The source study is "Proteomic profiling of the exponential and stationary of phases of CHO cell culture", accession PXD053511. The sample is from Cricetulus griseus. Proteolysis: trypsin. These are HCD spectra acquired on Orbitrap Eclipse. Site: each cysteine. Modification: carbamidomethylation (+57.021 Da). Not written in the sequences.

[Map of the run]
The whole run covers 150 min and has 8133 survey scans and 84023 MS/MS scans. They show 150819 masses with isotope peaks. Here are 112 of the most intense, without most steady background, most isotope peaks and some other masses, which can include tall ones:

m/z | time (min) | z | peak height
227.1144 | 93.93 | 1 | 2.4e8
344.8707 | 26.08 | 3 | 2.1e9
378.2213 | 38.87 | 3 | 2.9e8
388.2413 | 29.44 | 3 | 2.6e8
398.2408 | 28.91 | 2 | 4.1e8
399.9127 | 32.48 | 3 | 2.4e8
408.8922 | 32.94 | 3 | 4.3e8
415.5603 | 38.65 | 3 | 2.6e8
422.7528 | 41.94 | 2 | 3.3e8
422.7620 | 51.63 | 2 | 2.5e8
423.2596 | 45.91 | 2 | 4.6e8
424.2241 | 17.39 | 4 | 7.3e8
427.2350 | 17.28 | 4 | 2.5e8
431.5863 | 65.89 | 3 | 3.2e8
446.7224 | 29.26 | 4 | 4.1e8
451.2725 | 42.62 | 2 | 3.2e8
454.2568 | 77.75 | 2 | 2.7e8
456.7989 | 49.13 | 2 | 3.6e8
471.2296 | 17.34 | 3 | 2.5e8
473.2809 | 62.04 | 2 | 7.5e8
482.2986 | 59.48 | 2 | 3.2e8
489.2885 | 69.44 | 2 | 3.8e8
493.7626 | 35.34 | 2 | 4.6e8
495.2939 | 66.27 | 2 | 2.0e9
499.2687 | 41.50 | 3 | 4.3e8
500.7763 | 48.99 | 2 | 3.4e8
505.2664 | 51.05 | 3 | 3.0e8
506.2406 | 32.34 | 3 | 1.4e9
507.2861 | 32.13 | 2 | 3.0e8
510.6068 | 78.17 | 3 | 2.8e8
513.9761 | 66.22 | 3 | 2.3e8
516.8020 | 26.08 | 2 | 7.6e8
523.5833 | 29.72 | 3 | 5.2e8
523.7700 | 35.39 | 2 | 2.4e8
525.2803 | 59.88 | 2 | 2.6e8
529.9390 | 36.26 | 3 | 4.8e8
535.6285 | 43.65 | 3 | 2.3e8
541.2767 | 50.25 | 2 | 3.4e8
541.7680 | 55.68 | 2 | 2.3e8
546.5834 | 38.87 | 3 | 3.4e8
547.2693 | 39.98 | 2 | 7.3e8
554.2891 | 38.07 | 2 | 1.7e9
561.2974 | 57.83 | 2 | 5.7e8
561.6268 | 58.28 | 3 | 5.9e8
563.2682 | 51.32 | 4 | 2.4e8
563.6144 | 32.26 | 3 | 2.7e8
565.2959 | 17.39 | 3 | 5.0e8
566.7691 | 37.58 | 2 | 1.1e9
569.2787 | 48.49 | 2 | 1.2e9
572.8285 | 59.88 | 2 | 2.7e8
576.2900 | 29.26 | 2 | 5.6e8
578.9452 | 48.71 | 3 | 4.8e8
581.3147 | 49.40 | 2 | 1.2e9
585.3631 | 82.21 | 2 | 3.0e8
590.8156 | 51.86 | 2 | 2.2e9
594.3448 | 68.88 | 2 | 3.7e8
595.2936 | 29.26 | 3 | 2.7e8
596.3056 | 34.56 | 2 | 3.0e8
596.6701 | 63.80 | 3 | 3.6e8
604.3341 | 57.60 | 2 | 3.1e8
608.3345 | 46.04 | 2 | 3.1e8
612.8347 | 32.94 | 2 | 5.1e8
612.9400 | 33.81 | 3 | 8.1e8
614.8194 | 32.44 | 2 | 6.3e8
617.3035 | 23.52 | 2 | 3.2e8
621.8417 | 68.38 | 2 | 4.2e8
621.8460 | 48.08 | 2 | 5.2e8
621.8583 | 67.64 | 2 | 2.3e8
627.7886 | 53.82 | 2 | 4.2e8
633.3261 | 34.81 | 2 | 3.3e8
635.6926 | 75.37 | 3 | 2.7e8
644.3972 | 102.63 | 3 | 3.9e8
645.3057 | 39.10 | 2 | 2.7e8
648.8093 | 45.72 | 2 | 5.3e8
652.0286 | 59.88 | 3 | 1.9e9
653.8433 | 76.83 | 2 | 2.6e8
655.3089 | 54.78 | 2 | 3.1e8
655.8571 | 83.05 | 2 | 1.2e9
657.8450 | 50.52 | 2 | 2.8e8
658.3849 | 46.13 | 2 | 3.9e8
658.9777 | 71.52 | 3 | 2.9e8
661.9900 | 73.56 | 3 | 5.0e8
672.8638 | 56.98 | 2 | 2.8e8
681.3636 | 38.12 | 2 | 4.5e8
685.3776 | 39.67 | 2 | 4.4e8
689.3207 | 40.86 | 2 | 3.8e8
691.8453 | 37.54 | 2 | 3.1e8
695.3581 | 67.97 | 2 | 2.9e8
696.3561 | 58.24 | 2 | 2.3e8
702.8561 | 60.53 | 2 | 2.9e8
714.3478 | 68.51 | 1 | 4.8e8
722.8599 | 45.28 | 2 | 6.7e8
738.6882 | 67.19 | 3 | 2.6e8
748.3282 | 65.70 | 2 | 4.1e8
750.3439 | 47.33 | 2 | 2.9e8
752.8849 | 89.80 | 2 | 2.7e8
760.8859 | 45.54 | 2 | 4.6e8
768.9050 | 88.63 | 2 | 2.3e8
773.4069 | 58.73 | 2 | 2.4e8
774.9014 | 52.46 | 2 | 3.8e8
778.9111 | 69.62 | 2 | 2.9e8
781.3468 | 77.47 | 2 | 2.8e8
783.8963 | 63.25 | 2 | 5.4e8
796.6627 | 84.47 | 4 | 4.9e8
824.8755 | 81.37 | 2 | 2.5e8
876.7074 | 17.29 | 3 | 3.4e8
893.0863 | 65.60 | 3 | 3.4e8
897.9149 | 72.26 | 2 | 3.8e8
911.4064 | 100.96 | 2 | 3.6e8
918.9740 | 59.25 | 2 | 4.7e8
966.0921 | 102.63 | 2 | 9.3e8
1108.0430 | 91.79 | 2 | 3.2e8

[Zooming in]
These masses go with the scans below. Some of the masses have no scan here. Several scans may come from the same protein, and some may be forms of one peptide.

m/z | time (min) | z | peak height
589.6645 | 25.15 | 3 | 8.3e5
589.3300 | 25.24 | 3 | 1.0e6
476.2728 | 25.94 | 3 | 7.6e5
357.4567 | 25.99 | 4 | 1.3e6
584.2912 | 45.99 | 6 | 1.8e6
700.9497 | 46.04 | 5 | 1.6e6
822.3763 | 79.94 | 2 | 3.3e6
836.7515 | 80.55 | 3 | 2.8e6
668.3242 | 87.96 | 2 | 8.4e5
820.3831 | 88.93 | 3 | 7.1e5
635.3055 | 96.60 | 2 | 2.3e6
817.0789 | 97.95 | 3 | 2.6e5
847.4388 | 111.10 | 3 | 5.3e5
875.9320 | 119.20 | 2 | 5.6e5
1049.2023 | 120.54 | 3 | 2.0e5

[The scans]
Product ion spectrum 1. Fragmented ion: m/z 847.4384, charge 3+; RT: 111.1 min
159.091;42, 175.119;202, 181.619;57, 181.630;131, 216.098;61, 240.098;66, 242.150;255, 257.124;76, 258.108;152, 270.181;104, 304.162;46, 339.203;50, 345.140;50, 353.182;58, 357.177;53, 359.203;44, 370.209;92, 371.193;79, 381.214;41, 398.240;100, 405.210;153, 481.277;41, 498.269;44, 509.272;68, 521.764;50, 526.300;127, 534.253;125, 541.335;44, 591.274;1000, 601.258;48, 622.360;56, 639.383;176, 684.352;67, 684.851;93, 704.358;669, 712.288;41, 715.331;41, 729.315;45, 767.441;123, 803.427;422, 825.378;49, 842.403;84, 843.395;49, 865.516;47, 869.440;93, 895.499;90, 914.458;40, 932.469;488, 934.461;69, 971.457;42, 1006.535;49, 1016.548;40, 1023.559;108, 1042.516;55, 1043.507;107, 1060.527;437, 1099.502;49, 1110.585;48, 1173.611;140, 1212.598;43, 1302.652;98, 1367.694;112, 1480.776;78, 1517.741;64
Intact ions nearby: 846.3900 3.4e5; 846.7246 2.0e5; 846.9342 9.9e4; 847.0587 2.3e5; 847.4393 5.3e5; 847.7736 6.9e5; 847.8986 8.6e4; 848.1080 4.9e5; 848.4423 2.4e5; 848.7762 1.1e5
Candidates:
1. GVLQQLQQQSQELQEVLGETER (prob. 0.99)
From: V-type proton ATPase subunit a (Tcirg1, G3I3X8)
Peak identities: 175.119 y1 | 304.162 y2 | 405.210 y3 | 534.253 y4 | 591.274 y5 | 704.358 y6 | 803.427 y7 | 932.469 y8 | 1060.527 y9 | 1173.611 y10 | 1302.652 y11 | 1517.741 y13 | 270.181 b3 | 398.240 b4 | 526.300 b5 | 639.383 b6 | 767.441 b7 | 895.499 b8 | 1023.559 b9 | 1110.585 b10 | 1367.694 b12 | 1480.776 b13 | 914.458 y8-H2O | 1042.516 y9-H2O | 1043.507 y9-NH3 | 521.764 y9-H2O++ | 381.214 b4-NH3 | 509.272 b5-NH3 | 622.360 b6-NH3 | 1006.535 b9-NH3 | 216.098 internal-QS | 240.098 internal-QE-H2O | 242.150 internal-LQ | 257.124 internal-QQ | 258.108 internal-QE | 345.140 internal-SQE | 353.182 internal-QEL-H2O | 357.177 internal-QEV | 370.209 internal-LQQ | 371.193 internal-QEL | 498.269 internal-QQLQ

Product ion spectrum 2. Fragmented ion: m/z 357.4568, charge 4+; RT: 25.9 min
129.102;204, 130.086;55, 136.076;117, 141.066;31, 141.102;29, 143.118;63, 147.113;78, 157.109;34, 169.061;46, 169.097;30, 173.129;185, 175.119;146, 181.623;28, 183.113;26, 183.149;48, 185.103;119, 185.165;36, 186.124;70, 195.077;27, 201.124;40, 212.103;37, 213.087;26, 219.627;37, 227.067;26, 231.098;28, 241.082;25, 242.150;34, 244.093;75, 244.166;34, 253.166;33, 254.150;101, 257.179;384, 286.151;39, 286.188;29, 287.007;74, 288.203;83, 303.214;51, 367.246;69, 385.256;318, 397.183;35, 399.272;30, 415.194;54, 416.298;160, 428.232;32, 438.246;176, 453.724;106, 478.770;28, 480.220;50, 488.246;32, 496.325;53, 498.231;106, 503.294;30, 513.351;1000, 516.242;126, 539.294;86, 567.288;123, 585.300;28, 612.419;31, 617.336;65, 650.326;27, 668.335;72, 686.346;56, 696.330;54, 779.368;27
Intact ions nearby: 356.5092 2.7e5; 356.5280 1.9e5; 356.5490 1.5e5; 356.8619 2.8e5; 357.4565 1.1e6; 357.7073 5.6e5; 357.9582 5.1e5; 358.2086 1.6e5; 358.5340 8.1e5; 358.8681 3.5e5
Candidates:
1. EGIREETVPLRK (prob. 0.99)
From: Proteasome subunit beta (Psmb1, A0A8C2LRC0)
Peak identities: 147.113 y1 | 303.214 y2 | 416.298 y3 | 513.351 y4 | 257.179 y4++ | 612.419 y5 | 585.300 b5 | 129.102 y1-H2O | 130.086 y1-NH3 | 286.188 y2-NH3 | 399.272 y3-NH3 | 496.325 y4-NH3 | 169.061 b2-H2O | 438.246 b4-H2O | 219.627 b4-H2O++ | 567.288 b5-H2O | 696.330 b6-H2O | 173.129 internal-TV-CO | 183.113 internal-TV-H2O | 201.124 internal-TV | 213.087 internal-ET-H2O | 231.098 internal-ET | 286.151 internal-RE | 367.246 internal-PLR | 397.183 internal-REE-H2O | 415.194 internal-REE | 516.242 internal-REET

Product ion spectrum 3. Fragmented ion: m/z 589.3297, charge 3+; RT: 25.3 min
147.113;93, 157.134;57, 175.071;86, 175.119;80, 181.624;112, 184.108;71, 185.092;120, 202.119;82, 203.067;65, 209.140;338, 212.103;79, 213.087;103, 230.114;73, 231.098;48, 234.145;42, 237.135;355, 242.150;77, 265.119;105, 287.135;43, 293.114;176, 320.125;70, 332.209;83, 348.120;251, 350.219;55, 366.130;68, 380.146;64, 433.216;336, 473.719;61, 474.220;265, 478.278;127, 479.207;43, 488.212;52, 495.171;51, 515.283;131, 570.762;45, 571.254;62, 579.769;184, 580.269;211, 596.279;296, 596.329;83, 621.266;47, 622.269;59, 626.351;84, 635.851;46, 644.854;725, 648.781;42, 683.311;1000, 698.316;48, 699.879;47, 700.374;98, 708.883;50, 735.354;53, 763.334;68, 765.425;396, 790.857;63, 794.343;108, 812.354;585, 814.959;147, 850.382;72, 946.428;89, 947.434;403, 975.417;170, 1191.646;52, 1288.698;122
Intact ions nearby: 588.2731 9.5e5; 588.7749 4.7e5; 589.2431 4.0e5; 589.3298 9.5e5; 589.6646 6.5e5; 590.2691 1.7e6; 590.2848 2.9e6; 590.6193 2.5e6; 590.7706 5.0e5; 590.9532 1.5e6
Candidates:
1. HVLQPPPRPTQPPSSK (prob. 0.99)
From: Integrator complex subunit 9 (A0A8C2QPJ0)
Peak identities: 147.113 y1 | 234.145 y2 | 515.283 y5 | 1191.646 y11 | 596.329 y11++ | 1288.698 y12 | 644.854 y12++ | 708.883 y13++ | 765.425 y14++ | 814.959 y15++ | 237.135 b2 | 350.219 b3 | 478.278 b4 | 626.351 b11++ | 635.851 y12-H2O++ | 699.879 y13-H2O++ | 700.374 y13-NH3++ | 332.209 b3-H2O | 209.140 a2
Apparently also in the isolation window: DSYESYGNSR/2 at m/z 589.24, with 175.119 y1 | 203.067 b2 | 366.130 b3 | 433.216 y4 | 495.171 b4 | 596.279 y5 | 683.311 y6 | 812.354 y7 | 975.417 y8

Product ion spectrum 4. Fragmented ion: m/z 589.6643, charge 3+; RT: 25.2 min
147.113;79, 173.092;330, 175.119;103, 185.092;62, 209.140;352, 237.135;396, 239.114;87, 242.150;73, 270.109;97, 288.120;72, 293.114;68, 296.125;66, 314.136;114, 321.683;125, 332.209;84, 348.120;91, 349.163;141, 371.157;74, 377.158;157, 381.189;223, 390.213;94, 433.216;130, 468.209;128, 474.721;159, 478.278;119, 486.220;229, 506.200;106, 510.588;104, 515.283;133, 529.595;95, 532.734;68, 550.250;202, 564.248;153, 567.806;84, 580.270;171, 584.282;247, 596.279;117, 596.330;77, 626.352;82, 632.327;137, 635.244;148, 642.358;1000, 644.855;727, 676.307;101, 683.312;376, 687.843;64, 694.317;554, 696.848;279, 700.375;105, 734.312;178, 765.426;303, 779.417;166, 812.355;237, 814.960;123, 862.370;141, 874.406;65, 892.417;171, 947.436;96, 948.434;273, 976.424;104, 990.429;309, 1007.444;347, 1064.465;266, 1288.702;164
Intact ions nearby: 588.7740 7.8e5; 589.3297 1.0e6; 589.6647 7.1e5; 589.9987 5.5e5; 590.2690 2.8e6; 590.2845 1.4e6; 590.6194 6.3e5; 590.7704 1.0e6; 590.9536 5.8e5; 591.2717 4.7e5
Candidates:
1. HVLQPPPRPTQPPSSK selected as M+1 (prob. 0.85)
2. something unlisted (prob. 0.15)
From: Integrator complex subunit 9 (A0A8C2QPJ0)
Peak identities: 147.113 y1 | 515.283 y5 | 596.330 y11++ | 1288.702 y12 | 644.855 y12++ | 765.426 y14++ | 814.960 y15++ | 237.135 b2 | 478.278 b4 | 626.352 b11++ | 700.375 y13-NH3++ | 332.209 b3-H2O | 209.140 a2

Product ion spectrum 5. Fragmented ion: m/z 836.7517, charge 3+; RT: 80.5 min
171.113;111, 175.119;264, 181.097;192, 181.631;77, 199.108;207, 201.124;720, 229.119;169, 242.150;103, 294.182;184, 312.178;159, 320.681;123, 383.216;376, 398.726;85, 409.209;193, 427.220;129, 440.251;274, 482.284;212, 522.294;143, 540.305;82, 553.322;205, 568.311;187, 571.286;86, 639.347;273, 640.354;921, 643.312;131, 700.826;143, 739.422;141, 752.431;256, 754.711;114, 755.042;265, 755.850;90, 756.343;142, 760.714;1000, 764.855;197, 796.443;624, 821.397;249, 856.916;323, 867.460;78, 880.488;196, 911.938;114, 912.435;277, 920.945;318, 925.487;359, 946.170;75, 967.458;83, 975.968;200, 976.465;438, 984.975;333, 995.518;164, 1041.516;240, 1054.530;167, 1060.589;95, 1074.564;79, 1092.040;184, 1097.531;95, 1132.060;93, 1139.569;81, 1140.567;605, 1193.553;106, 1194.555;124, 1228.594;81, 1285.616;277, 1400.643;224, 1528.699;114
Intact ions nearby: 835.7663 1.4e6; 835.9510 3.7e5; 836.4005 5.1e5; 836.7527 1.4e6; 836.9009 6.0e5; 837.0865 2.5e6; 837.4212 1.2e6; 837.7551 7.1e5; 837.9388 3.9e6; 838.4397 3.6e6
Candidates:
1. DLPTLQQALQDGSSEEGVSAVAHR (prob. 0.99)
From: V-type proton ATPase subunit a (Tcirg1, G3I3X8)
Peak identities: 175.119 y1 | 312.178 y2 | 383.216 y3 | 482.284 y4 | 553.322 y5 | 640.354 y6 | 320.681 y6++ | 739.422 y7 | 796.443 y8 | 398.726 y8++ | 925.487 y9 | 1054.530 y10 | 571.286 y11++ | 1228.594 y12 | 1285.616 y13 | 643.312 y13++ | 1400.643 y14 | 700.826 y14++ | 1528.699 y15 | 764.855 y15++ | 821.397 y16++ | 856.916 y17++ | 920.945 y18++ | 984.975 y19++ | 1041.516 y20++ | 1092.040 y21++ | 1140.567 y22++ | 760.714 y22+++ | 229.119 b2 | 427.220 b4 | 540.305 b5 | 867.460 b8 | 755.850 y15-H2O++ | 756.343 y15-NH3++ | 911.938 y18-H2O++ | 912.435 y18-NH3++ | 975.968 y19-H2O++ | 976.465 y19-NH3++ | 1132.060 y22-NH3++ | 409.209 b4-H2O | 522.294 b5-H2O | 201.124 a2 | 171.113 internal-AV | 181.097 internal-PT-H2O | 199.108 internal-PT | 242.150 internal-LQ | 440.251 internal-PTLQ | 568.311 internal-PTLQQ | 639.347 internal-PTLQQA

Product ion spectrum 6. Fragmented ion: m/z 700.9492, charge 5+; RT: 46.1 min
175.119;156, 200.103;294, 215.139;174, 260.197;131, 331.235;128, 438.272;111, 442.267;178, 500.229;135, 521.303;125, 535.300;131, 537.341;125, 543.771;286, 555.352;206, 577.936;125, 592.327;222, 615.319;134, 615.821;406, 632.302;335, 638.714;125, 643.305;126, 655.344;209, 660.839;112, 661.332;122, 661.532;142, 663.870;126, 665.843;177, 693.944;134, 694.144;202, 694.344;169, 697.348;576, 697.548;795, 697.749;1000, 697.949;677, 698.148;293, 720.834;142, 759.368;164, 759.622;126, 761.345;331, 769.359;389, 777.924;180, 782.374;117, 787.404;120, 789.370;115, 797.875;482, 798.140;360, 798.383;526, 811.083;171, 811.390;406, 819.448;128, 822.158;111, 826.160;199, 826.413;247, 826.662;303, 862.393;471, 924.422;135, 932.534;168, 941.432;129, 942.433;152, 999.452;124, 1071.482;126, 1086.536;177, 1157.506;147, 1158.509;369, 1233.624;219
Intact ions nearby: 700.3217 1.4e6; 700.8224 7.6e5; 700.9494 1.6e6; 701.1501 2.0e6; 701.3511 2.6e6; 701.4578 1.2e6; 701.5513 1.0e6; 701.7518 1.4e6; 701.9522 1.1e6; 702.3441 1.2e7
Candidates:
1. AQLHQLQLHSAVLDQSHGPPMAAAHTEGPSSER (prob. 0.99)
From: V-type proton ATPase subunit a (Tcirg1, G3I3X8)
Peak identities: 175.119 y1 | 632.302 y6 | 761.345 y7 | 862.393 y8 | 999.452 y9 | 500.229 y9++ | 720.834 y14++ | 769.359 y15++ | 797.875 y16++ | 577.936 y17+++ | 782.374 y23+++ | 811.390 y24+++ | 200.103 b2 | 819.448 b7 | 932.534 b8 | 535.300 b9++ | 663.870 b12++ | 777.924 b14++ | 655.344 b18+++ | 787.404 b22+++ | 811.083 b23+++ | 697.348 precursor-H2O^5 | 697.548 precursor-NH3^5 | 697.749 precursor-NH3^5 isotope | 697.949 precursor-NH3^5 2nd isotope | 698.148 precursor-NH3^5 3rd isotope | 798.383 y16++ isotope

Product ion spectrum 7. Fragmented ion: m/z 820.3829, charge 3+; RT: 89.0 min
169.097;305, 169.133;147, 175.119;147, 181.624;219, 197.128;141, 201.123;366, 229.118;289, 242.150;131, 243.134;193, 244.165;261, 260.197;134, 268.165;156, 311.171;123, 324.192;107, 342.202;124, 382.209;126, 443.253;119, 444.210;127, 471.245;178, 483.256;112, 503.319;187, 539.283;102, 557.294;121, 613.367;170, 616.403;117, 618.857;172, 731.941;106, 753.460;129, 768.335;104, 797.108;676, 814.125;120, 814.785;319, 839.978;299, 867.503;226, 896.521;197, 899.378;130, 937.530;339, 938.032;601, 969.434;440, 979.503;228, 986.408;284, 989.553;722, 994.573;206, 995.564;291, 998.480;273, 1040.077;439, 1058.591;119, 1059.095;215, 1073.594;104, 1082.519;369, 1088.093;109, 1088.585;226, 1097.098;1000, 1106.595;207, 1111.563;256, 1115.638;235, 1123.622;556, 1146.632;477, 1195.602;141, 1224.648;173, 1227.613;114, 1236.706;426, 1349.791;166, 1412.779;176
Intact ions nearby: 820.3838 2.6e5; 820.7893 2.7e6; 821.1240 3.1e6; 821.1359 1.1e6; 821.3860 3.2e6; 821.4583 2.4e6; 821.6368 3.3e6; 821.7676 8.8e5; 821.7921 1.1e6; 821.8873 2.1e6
Candidates:
1. AEIQDMKQELSTVSMMDEFAR (prob. 0.90)
From: Guided entry of tail-anchored proteins factor 1 (Get1, A0A8C2M447)
Peak identities: 175.119 y1 | 768.335 y6 | 899.378 y7 | 986.408 y8 | 969.434 b17++

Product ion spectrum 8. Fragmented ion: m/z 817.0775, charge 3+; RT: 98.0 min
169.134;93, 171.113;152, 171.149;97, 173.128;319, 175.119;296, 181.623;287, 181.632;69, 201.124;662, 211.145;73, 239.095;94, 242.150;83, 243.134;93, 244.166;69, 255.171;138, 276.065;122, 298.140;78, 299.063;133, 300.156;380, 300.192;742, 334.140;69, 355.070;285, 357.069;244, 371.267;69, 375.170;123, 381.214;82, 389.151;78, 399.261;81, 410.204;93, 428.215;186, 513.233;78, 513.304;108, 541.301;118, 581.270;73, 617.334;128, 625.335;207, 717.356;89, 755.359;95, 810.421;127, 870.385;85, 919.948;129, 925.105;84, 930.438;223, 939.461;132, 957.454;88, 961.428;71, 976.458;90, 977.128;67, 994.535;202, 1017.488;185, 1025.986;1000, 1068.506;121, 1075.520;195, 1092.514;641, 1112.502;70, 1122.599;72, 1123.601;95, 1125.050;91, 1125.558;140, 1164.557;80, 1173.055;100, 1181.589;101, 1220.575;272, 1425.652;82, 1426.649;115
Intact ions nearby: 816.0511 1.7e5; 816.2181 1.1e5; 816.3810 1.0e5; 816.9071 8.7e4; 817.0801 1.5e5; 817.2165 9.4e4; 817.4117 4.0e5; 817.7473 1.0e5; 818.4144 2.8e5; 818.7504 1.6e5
Candidates:
1. SLVVPDGDKLEDLEEANPFSFK (prob. 0.99)
From: Endosome-associated-trafficking regulator 1 (Entr1, A0A8C2QJJ6)
Peak identities: 381.214 y3 | 625.335 y5 | 810.421 y7 | 939.461 y8 | 1068.506 y9 | 1181.589 y10 | 1425.652 y12 | 919.948 y16++ | 1025.986 y18++ | 1075.520 y19++ | 1125.050 y20++ | 201.124 b2 | 300.192 b3 | 399.261 b4 | 1164.557 y10-NH3 | 173.128 a2 | 371.267 a4 | 513.233 internal-PDGDK | 1125.558 y20++ isotope | 1426.649 y12 isotope

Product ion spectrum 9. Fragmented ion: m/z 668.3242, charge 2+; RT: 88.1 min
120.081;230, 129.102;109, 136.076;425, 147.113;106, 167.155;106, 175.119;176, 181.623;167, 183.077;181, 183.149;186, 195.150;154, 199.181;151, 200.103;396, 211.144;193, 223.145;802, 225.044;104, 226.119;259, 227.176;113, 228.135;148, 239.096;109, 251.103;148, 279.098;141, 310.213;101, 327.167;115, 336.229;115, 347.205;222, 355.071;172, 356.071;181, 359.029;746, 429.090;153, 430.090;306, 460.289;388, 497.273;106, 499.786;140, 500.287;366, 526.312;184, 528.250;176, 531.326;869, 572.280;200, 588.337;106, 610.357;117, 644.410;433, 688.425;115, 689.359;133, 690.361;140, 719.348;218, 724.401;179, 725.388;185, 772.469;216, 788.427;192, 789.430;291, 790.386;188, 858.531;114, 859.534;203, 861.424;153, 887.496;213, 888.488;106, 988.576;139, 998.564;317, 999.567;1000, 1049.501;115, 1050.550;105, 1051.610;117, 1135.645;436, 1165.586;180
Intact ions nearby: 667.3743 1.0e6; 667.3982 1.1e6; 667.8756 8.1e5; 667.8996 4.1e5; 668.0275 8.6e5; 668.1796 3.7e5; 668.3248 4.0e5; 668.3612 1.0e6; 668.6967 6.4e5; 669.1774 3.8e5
Candidates:
1. [+42.0106]-MLSTAAFGNPER (prob. 0.90)
From: Proteasome subunit beta (Psmb1, A0A8C2LRC0)
Peak identities: 175.119 y1 | 572.280 y5 | 719.348 y6 | 790.386 y7 | 861.424 y8 | 1049.501 y10 | 528.250 b5-H2O | 120.081 imm. F
Apparently also in the isolation window: LNPQTGLIDYDQLALTAR/3 at m/z 668.03, with 228.135 b2 | 347.205 y3 | 460.289 y4 | 531.326 y5 | 644.410 y6 | 724.401 b7 | 772.469 y7 | 887.496 y8 | 1165.586 y10

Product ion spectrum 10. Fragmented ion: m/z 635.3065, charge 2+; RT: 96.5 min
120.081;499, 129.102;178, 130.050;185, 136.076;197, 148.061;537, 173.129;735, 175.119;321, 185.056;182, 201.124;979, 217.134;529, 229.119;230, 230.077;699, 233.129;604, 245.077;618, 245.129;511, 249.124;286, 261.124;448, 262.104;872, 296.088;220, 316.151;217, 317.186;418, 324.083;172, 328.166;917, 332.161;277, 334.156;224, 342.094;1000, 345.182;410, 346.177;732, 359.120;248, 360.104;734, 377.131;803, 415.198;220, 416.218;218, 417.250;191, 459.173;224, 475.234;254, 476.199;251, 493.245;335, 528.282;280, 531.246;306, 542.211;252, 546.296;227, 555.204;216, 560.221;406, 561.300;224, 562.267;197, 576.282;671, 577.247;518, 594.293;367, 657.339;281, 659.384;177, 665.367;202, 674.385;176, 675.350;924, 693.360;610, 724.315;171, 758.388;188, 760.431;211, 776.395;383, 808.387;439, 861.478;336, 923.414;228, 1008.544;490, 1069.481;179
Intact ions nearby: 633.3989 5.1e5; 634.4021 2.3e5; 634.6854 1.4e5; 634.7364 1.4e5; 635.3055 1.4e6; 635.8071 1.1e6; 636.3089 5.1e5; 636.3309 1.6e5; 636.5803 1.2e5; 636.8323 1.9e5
Candidates:
1. LSPFTFTVDNE (prob. 0.99)
From: V-type proton ATPase subunit a (Tcirg1, G3I3X8)
Peak identities: 148.061 y1 | 262.104 y2 | 377.131 y3 | 476.199 y4 | 577.247 y5 | 724.315 y6 | 1069.481 y9 | 201.124 b2 | 546.296 b5 | 693.360 b6 | 130.050 y1-H2O | 245.077 y2-NH3 | 359.120 y3-H2O | 360.104 y3-NH3 | 459.173 y4-NH3 | 560.221 y5-NH3 | 528.282 b5-H2O | 675.350 b6-H2O | 776.395 b7-H2O | 173.129 a2 | 665.367 a6 | 217.134 internal-PF-CO | 230.077 internal-DN | 245.129 internal-PF | 249.124 internal-FT | 316.151 internal-TVD | 328.166 internal-PFT-H2O | 332.161 internal-SPF | 346.177 internal-PFT | 493.245 internal-PFTF | 594.293 internal-PFTFT | 120.081 imm. F

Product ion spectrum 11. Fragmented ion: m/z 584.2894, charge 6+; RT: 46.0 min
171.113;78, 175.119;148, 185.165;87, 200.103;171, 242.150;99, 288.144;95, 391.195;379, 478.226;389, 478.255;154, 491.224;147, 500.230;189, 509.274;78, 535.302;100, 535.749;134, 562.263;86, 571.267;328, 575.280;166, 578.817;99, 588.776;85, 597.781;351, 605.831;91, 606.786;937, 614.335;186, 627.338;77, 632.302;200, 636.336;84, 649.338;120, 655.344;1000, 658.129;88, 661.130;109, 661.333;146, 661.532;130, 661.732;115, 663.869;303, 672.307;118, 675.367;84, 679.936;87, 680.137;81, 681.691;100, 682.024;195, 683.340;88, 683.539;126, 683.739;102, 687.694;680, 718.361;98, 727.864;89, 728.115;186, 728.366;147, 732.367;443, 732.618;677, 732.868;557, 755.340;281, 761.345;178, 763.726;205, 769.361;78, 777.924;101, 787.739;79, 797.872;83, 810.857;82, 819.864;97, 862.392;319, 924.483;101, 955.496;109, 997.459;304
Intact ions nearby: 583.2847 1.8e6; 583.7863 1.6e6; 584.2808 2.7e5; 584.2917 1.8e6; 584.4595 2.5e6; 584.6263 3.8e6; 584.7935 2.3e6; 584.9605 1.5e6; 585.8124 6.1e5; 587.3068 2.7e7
The same neutral mass as scan 6, in a different charge state and at about the same time. Shared peaks include that scan's b18+++, y1, y6, y7, y8, y9++, y15++ and y16++.
Candidates:
1. AQLHQLQLHSAVLDQSHGPPMAAAHTEGPSSER (prob. 0.90)
From: V-type proton ATPase subunit a (Tcirg1, G3I3X8)
Peak identities: 175.119 y1 | 391.195 y3 | 478.226 y4 | 575.280 y5 | 288.144 y5++ | 632.302 y6 | 761.345 y7 | 862.392 y8 | 500.230 y9++ | 535.749 y10++ | 571.267 y11++ | 606.786 y12++ | 672.307 y13++ | 769.361 y15++ | 797.872 y16++ | 200.103 b2 | 535.302 b9++ | 578.817 b10++ | 614.335 b11++ | 663.869 b12++ | 777.924 b14++ | 636.336 b17+++ | 655.344 b18+++ | 687.694 b19+++ | 763.726 b21+++ | 491.224 y9-H2O++ | 562.263 y11-H2O++ | 597.781 y12-H2O++ | 171.113 internal-AV | 242.150 internal-QL

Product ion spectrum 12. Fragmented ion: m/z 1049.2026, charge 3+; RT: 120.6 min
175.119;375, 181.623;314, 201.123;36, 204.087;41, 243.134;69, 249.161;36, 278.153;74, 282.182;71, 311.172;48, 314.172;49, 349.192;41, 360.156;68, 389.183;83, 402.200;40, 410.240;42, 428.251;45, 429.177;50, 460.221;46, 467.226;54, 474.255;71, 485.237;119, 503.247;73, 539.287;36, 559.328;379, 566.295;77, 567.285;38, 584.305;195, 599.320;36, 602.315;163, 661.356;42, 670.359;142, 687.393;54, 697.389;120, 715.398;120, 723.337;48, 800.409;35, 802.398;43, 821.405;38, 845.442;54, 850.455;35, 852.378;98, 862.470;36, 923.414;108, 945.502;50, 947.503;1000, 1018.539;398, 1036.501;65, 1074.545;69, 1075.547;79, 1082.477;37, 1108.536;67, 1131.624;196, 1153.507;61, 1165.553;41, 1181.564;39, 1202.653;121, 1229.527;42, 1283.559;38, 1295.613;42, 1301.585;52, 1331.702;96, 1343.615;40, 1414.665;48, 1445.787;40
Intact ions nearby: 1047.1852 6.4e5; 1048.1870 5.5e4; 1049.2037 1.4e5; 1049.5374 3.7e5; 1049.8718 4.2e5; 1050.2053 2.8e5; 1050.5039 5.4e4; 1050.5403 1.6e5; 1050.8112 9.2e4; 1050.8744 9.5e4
Candidates:
1. SSLNTVIFTEPDFSYLEALAPYQPLAMK (prob. 0.99)
From: Integrator complex subunit 9 (A0A8C2QPJ0)
Peak identities: 278.153 y2 | 349.192 y3 | 559.328 y5 | 687.393 y6 | 850.455 y7 | 947.503 y8 | 474.255 y8++ | 1018.539 y9 | 1131.624 y10 | 1202.653 y11 | 1331.702 y12 | 402.200 b4 | 503.247 b5 | 602.315 b6 | 715.398 b7 | 862.470 b8 | 670.359 y6-NH3 | 485.237 b5-H2O | 584.305 b6-H2O | 697.389 b7-H2O | 845.442 b8-NH3 | 945.502 b9-H2O | 1074.545 b10-H2O | 201.123 internal-SL | 243.134 internal-LE | 282.182 internal-LAP | 314.172 internal-LEA | 360.156 internal-PDF | 389.183 internal-PYQ | 410.240 internal-QPLA | 428.251 internal-LNTV | 460.221 internal-APYQ | 599.320 internal-PYQPL | 723.337 internal-PDFSYL | 1075.547 b10-H2O isotope

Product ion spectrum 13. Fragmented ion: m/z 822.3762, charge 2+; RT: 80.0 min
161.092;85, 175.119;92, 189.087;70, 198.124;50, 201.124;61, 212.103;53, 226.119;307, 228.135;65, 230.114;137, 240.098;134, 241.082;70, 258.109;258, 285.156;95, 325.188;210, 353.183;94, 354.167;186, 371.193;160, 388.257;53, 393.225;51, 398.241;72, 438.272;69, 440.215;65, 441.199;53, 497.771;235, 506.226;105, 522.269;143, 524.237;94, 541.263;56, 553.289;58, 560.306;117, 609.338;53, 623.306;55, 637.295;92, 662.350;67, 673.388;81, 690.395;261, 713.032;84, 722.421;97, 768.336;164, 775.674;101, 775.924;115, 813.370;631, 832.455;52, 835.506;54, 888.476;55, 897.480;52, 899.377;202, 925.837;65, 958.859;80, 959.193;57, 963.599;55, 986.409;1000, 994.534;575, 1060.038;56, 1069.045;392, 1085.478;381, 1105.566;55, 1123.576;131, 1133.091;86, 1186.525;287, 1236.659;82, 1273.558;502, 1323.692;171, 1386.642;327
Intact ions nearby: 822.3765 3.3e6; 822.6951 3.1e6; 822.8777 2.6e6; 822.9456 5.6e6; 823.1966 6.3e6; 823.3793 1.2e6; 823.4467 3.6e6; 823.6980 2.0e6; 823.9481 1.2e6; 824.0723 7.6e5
Compared with scan 7, the neutral mass is about 815.39 Da lighter. Shared peaks include that scan's y1, y6, y7 and y8.
Candidates:
1. QELSTVSMMDEFAR (prob. 0.99)
From: Guided entry of tail-anchored proteins factor 1 (Get1, A0A8C2M447)
Peak identities: 175.119 y1 | 393.225 y3 | 522.269 y4 | 637.295 y5 | 768.336 y6 | 899.377 y7 | 986.409 y8 | 1085.478 y9 | 1186.525 y10 | 1273.558 y11 | 1386.642 y12 | 258.109 b2 | 371.193 b3 | 240.098 b2-H2O | 241.082 b2-NH3 | 353.183 b3-H2O | 354.167 b3-NH3 | 440.215 b4-H2O | 441.199 b4-NH3 | 541.263 b5-H2O | 230.114 a2 | 813.370 precursor-H2O++ | 201.124 internal-LS
Apparently also in the isolation window: TSPQVLGNILKPGTTESGALSLEPSHIGDLQK/4 at m/z 822.69, with 189.087 b2 | 388.257 y3 | 560.306 y5 | 673.388 y6 | 897.480 y8 | 994.534 y9 | 1123.576 y10 | 1236.659 y11 | 1323.692 y12

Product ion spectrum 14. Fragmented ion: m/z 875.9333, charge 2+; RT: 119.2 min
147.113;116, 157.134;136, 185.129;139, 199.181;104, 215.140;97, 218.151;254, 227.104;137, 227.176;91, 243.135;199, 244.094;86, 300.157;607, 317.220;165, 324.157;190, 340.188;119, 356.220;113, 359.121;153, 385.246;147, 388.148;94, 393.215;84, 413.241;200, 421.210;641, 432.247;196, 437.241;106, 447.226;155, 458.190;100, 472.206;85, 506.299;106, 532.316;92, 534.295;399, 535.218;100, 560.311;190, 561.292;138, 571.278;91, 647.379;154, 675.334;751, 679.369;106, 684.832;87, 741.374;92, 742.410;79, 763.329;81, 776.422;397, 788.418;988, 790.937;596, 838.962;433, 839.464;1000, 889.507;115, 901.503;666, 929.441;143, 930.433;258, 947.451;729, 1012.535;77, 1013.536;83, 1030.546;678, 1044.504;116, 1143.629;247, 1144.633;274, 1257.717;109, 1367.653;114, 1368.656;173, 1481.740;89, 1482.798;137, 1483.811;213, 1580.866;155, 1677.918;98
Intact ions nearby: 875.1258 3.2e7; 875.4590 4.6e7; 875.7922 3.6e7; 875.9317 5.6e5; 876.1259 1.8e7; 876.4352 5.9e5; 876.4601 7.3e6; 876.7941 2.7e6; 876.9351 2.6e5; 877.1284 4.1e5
Candidates: no peptide assigned

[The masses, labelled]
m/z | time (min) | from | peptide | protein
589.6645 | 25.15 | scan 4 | HVLQPPPRPTQPPSSK selected as M+1 | Integrator complex subunit 9 (A0A8C2QPJ0)
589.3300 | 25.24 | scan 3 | HVLQPPPRPTQPPSSK | Integrator complex subunit 9 (A0A8C2QPJ0)
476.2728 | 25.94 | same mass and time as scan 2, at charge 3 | EGIREETVPLRK | Psmb1
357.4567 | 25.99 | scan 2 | EGIREETVPLRK | Psmb1
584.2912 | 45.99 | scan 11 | AQLHQLQLHSAVLDQSHGPPMAAAHTEGPSSER | Tcirg1
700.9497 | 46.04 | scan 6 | AQLHQLQLHSAVLDQSHGPPMAAAHTEGPSSER | Tcirg1
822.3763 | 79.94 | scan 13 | QELSTVSMMDEFAR | Get1
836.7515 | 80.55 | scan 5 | DLPTLQQALQDGSSEEGVSAVAHR | Tcirg1
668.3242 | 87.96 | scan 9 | [+42.0106]-MLSTAAFGNPER | Psmb1
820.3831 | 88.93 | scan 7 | AEIQDMKQELSTVSMMDEFAR | Get1
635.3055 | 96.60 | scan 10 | LSPFTFTVDNE | Tcirg1
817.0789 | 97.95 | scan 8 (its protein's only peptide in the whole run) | SLVVPDGDKLEDLEEANPFSFK | Entr1 (rests on one peptide)
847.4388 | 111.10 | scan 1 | GVLQQLQQQSQELQEVLGETER | Tcirg1
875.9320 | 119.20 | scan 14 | unknown | -
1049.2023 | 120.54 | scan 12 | SSLNTVIFTEPDFSYLEALAPYQPLAMK | Integrator complex subunit 9 (A0A8C2QPJ0)

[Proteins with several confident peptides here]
- Scans 1, 5, 6, 10 and 11: 4 peptides of V-type proton ATPase subunit a (Tcirg1, G3I3X8). These scans cover residues 120-152, 256-277, 329-352 and 825-835 of its 835 residues.
- Scans 2 and 9: 2 peptides of Proteasome subunit beta (Psmb1, A0A8C2LRC0). These scans cover residues 1-12 and 228-239 of its 240 residues.
- Scans 3, 4 and 12: 2 peptides of Integrator complex subunit 9 (A0A8C2QPJ0). These scans cover residues 437-464 and 573-588 of its 680 residues.
- Scans 7 and 13: 2 peptides of Guided entry of tail-anchored proteins factor 1 (Get1, A0A8C2M447). These scans cover residues 51-71 of its 174 residues.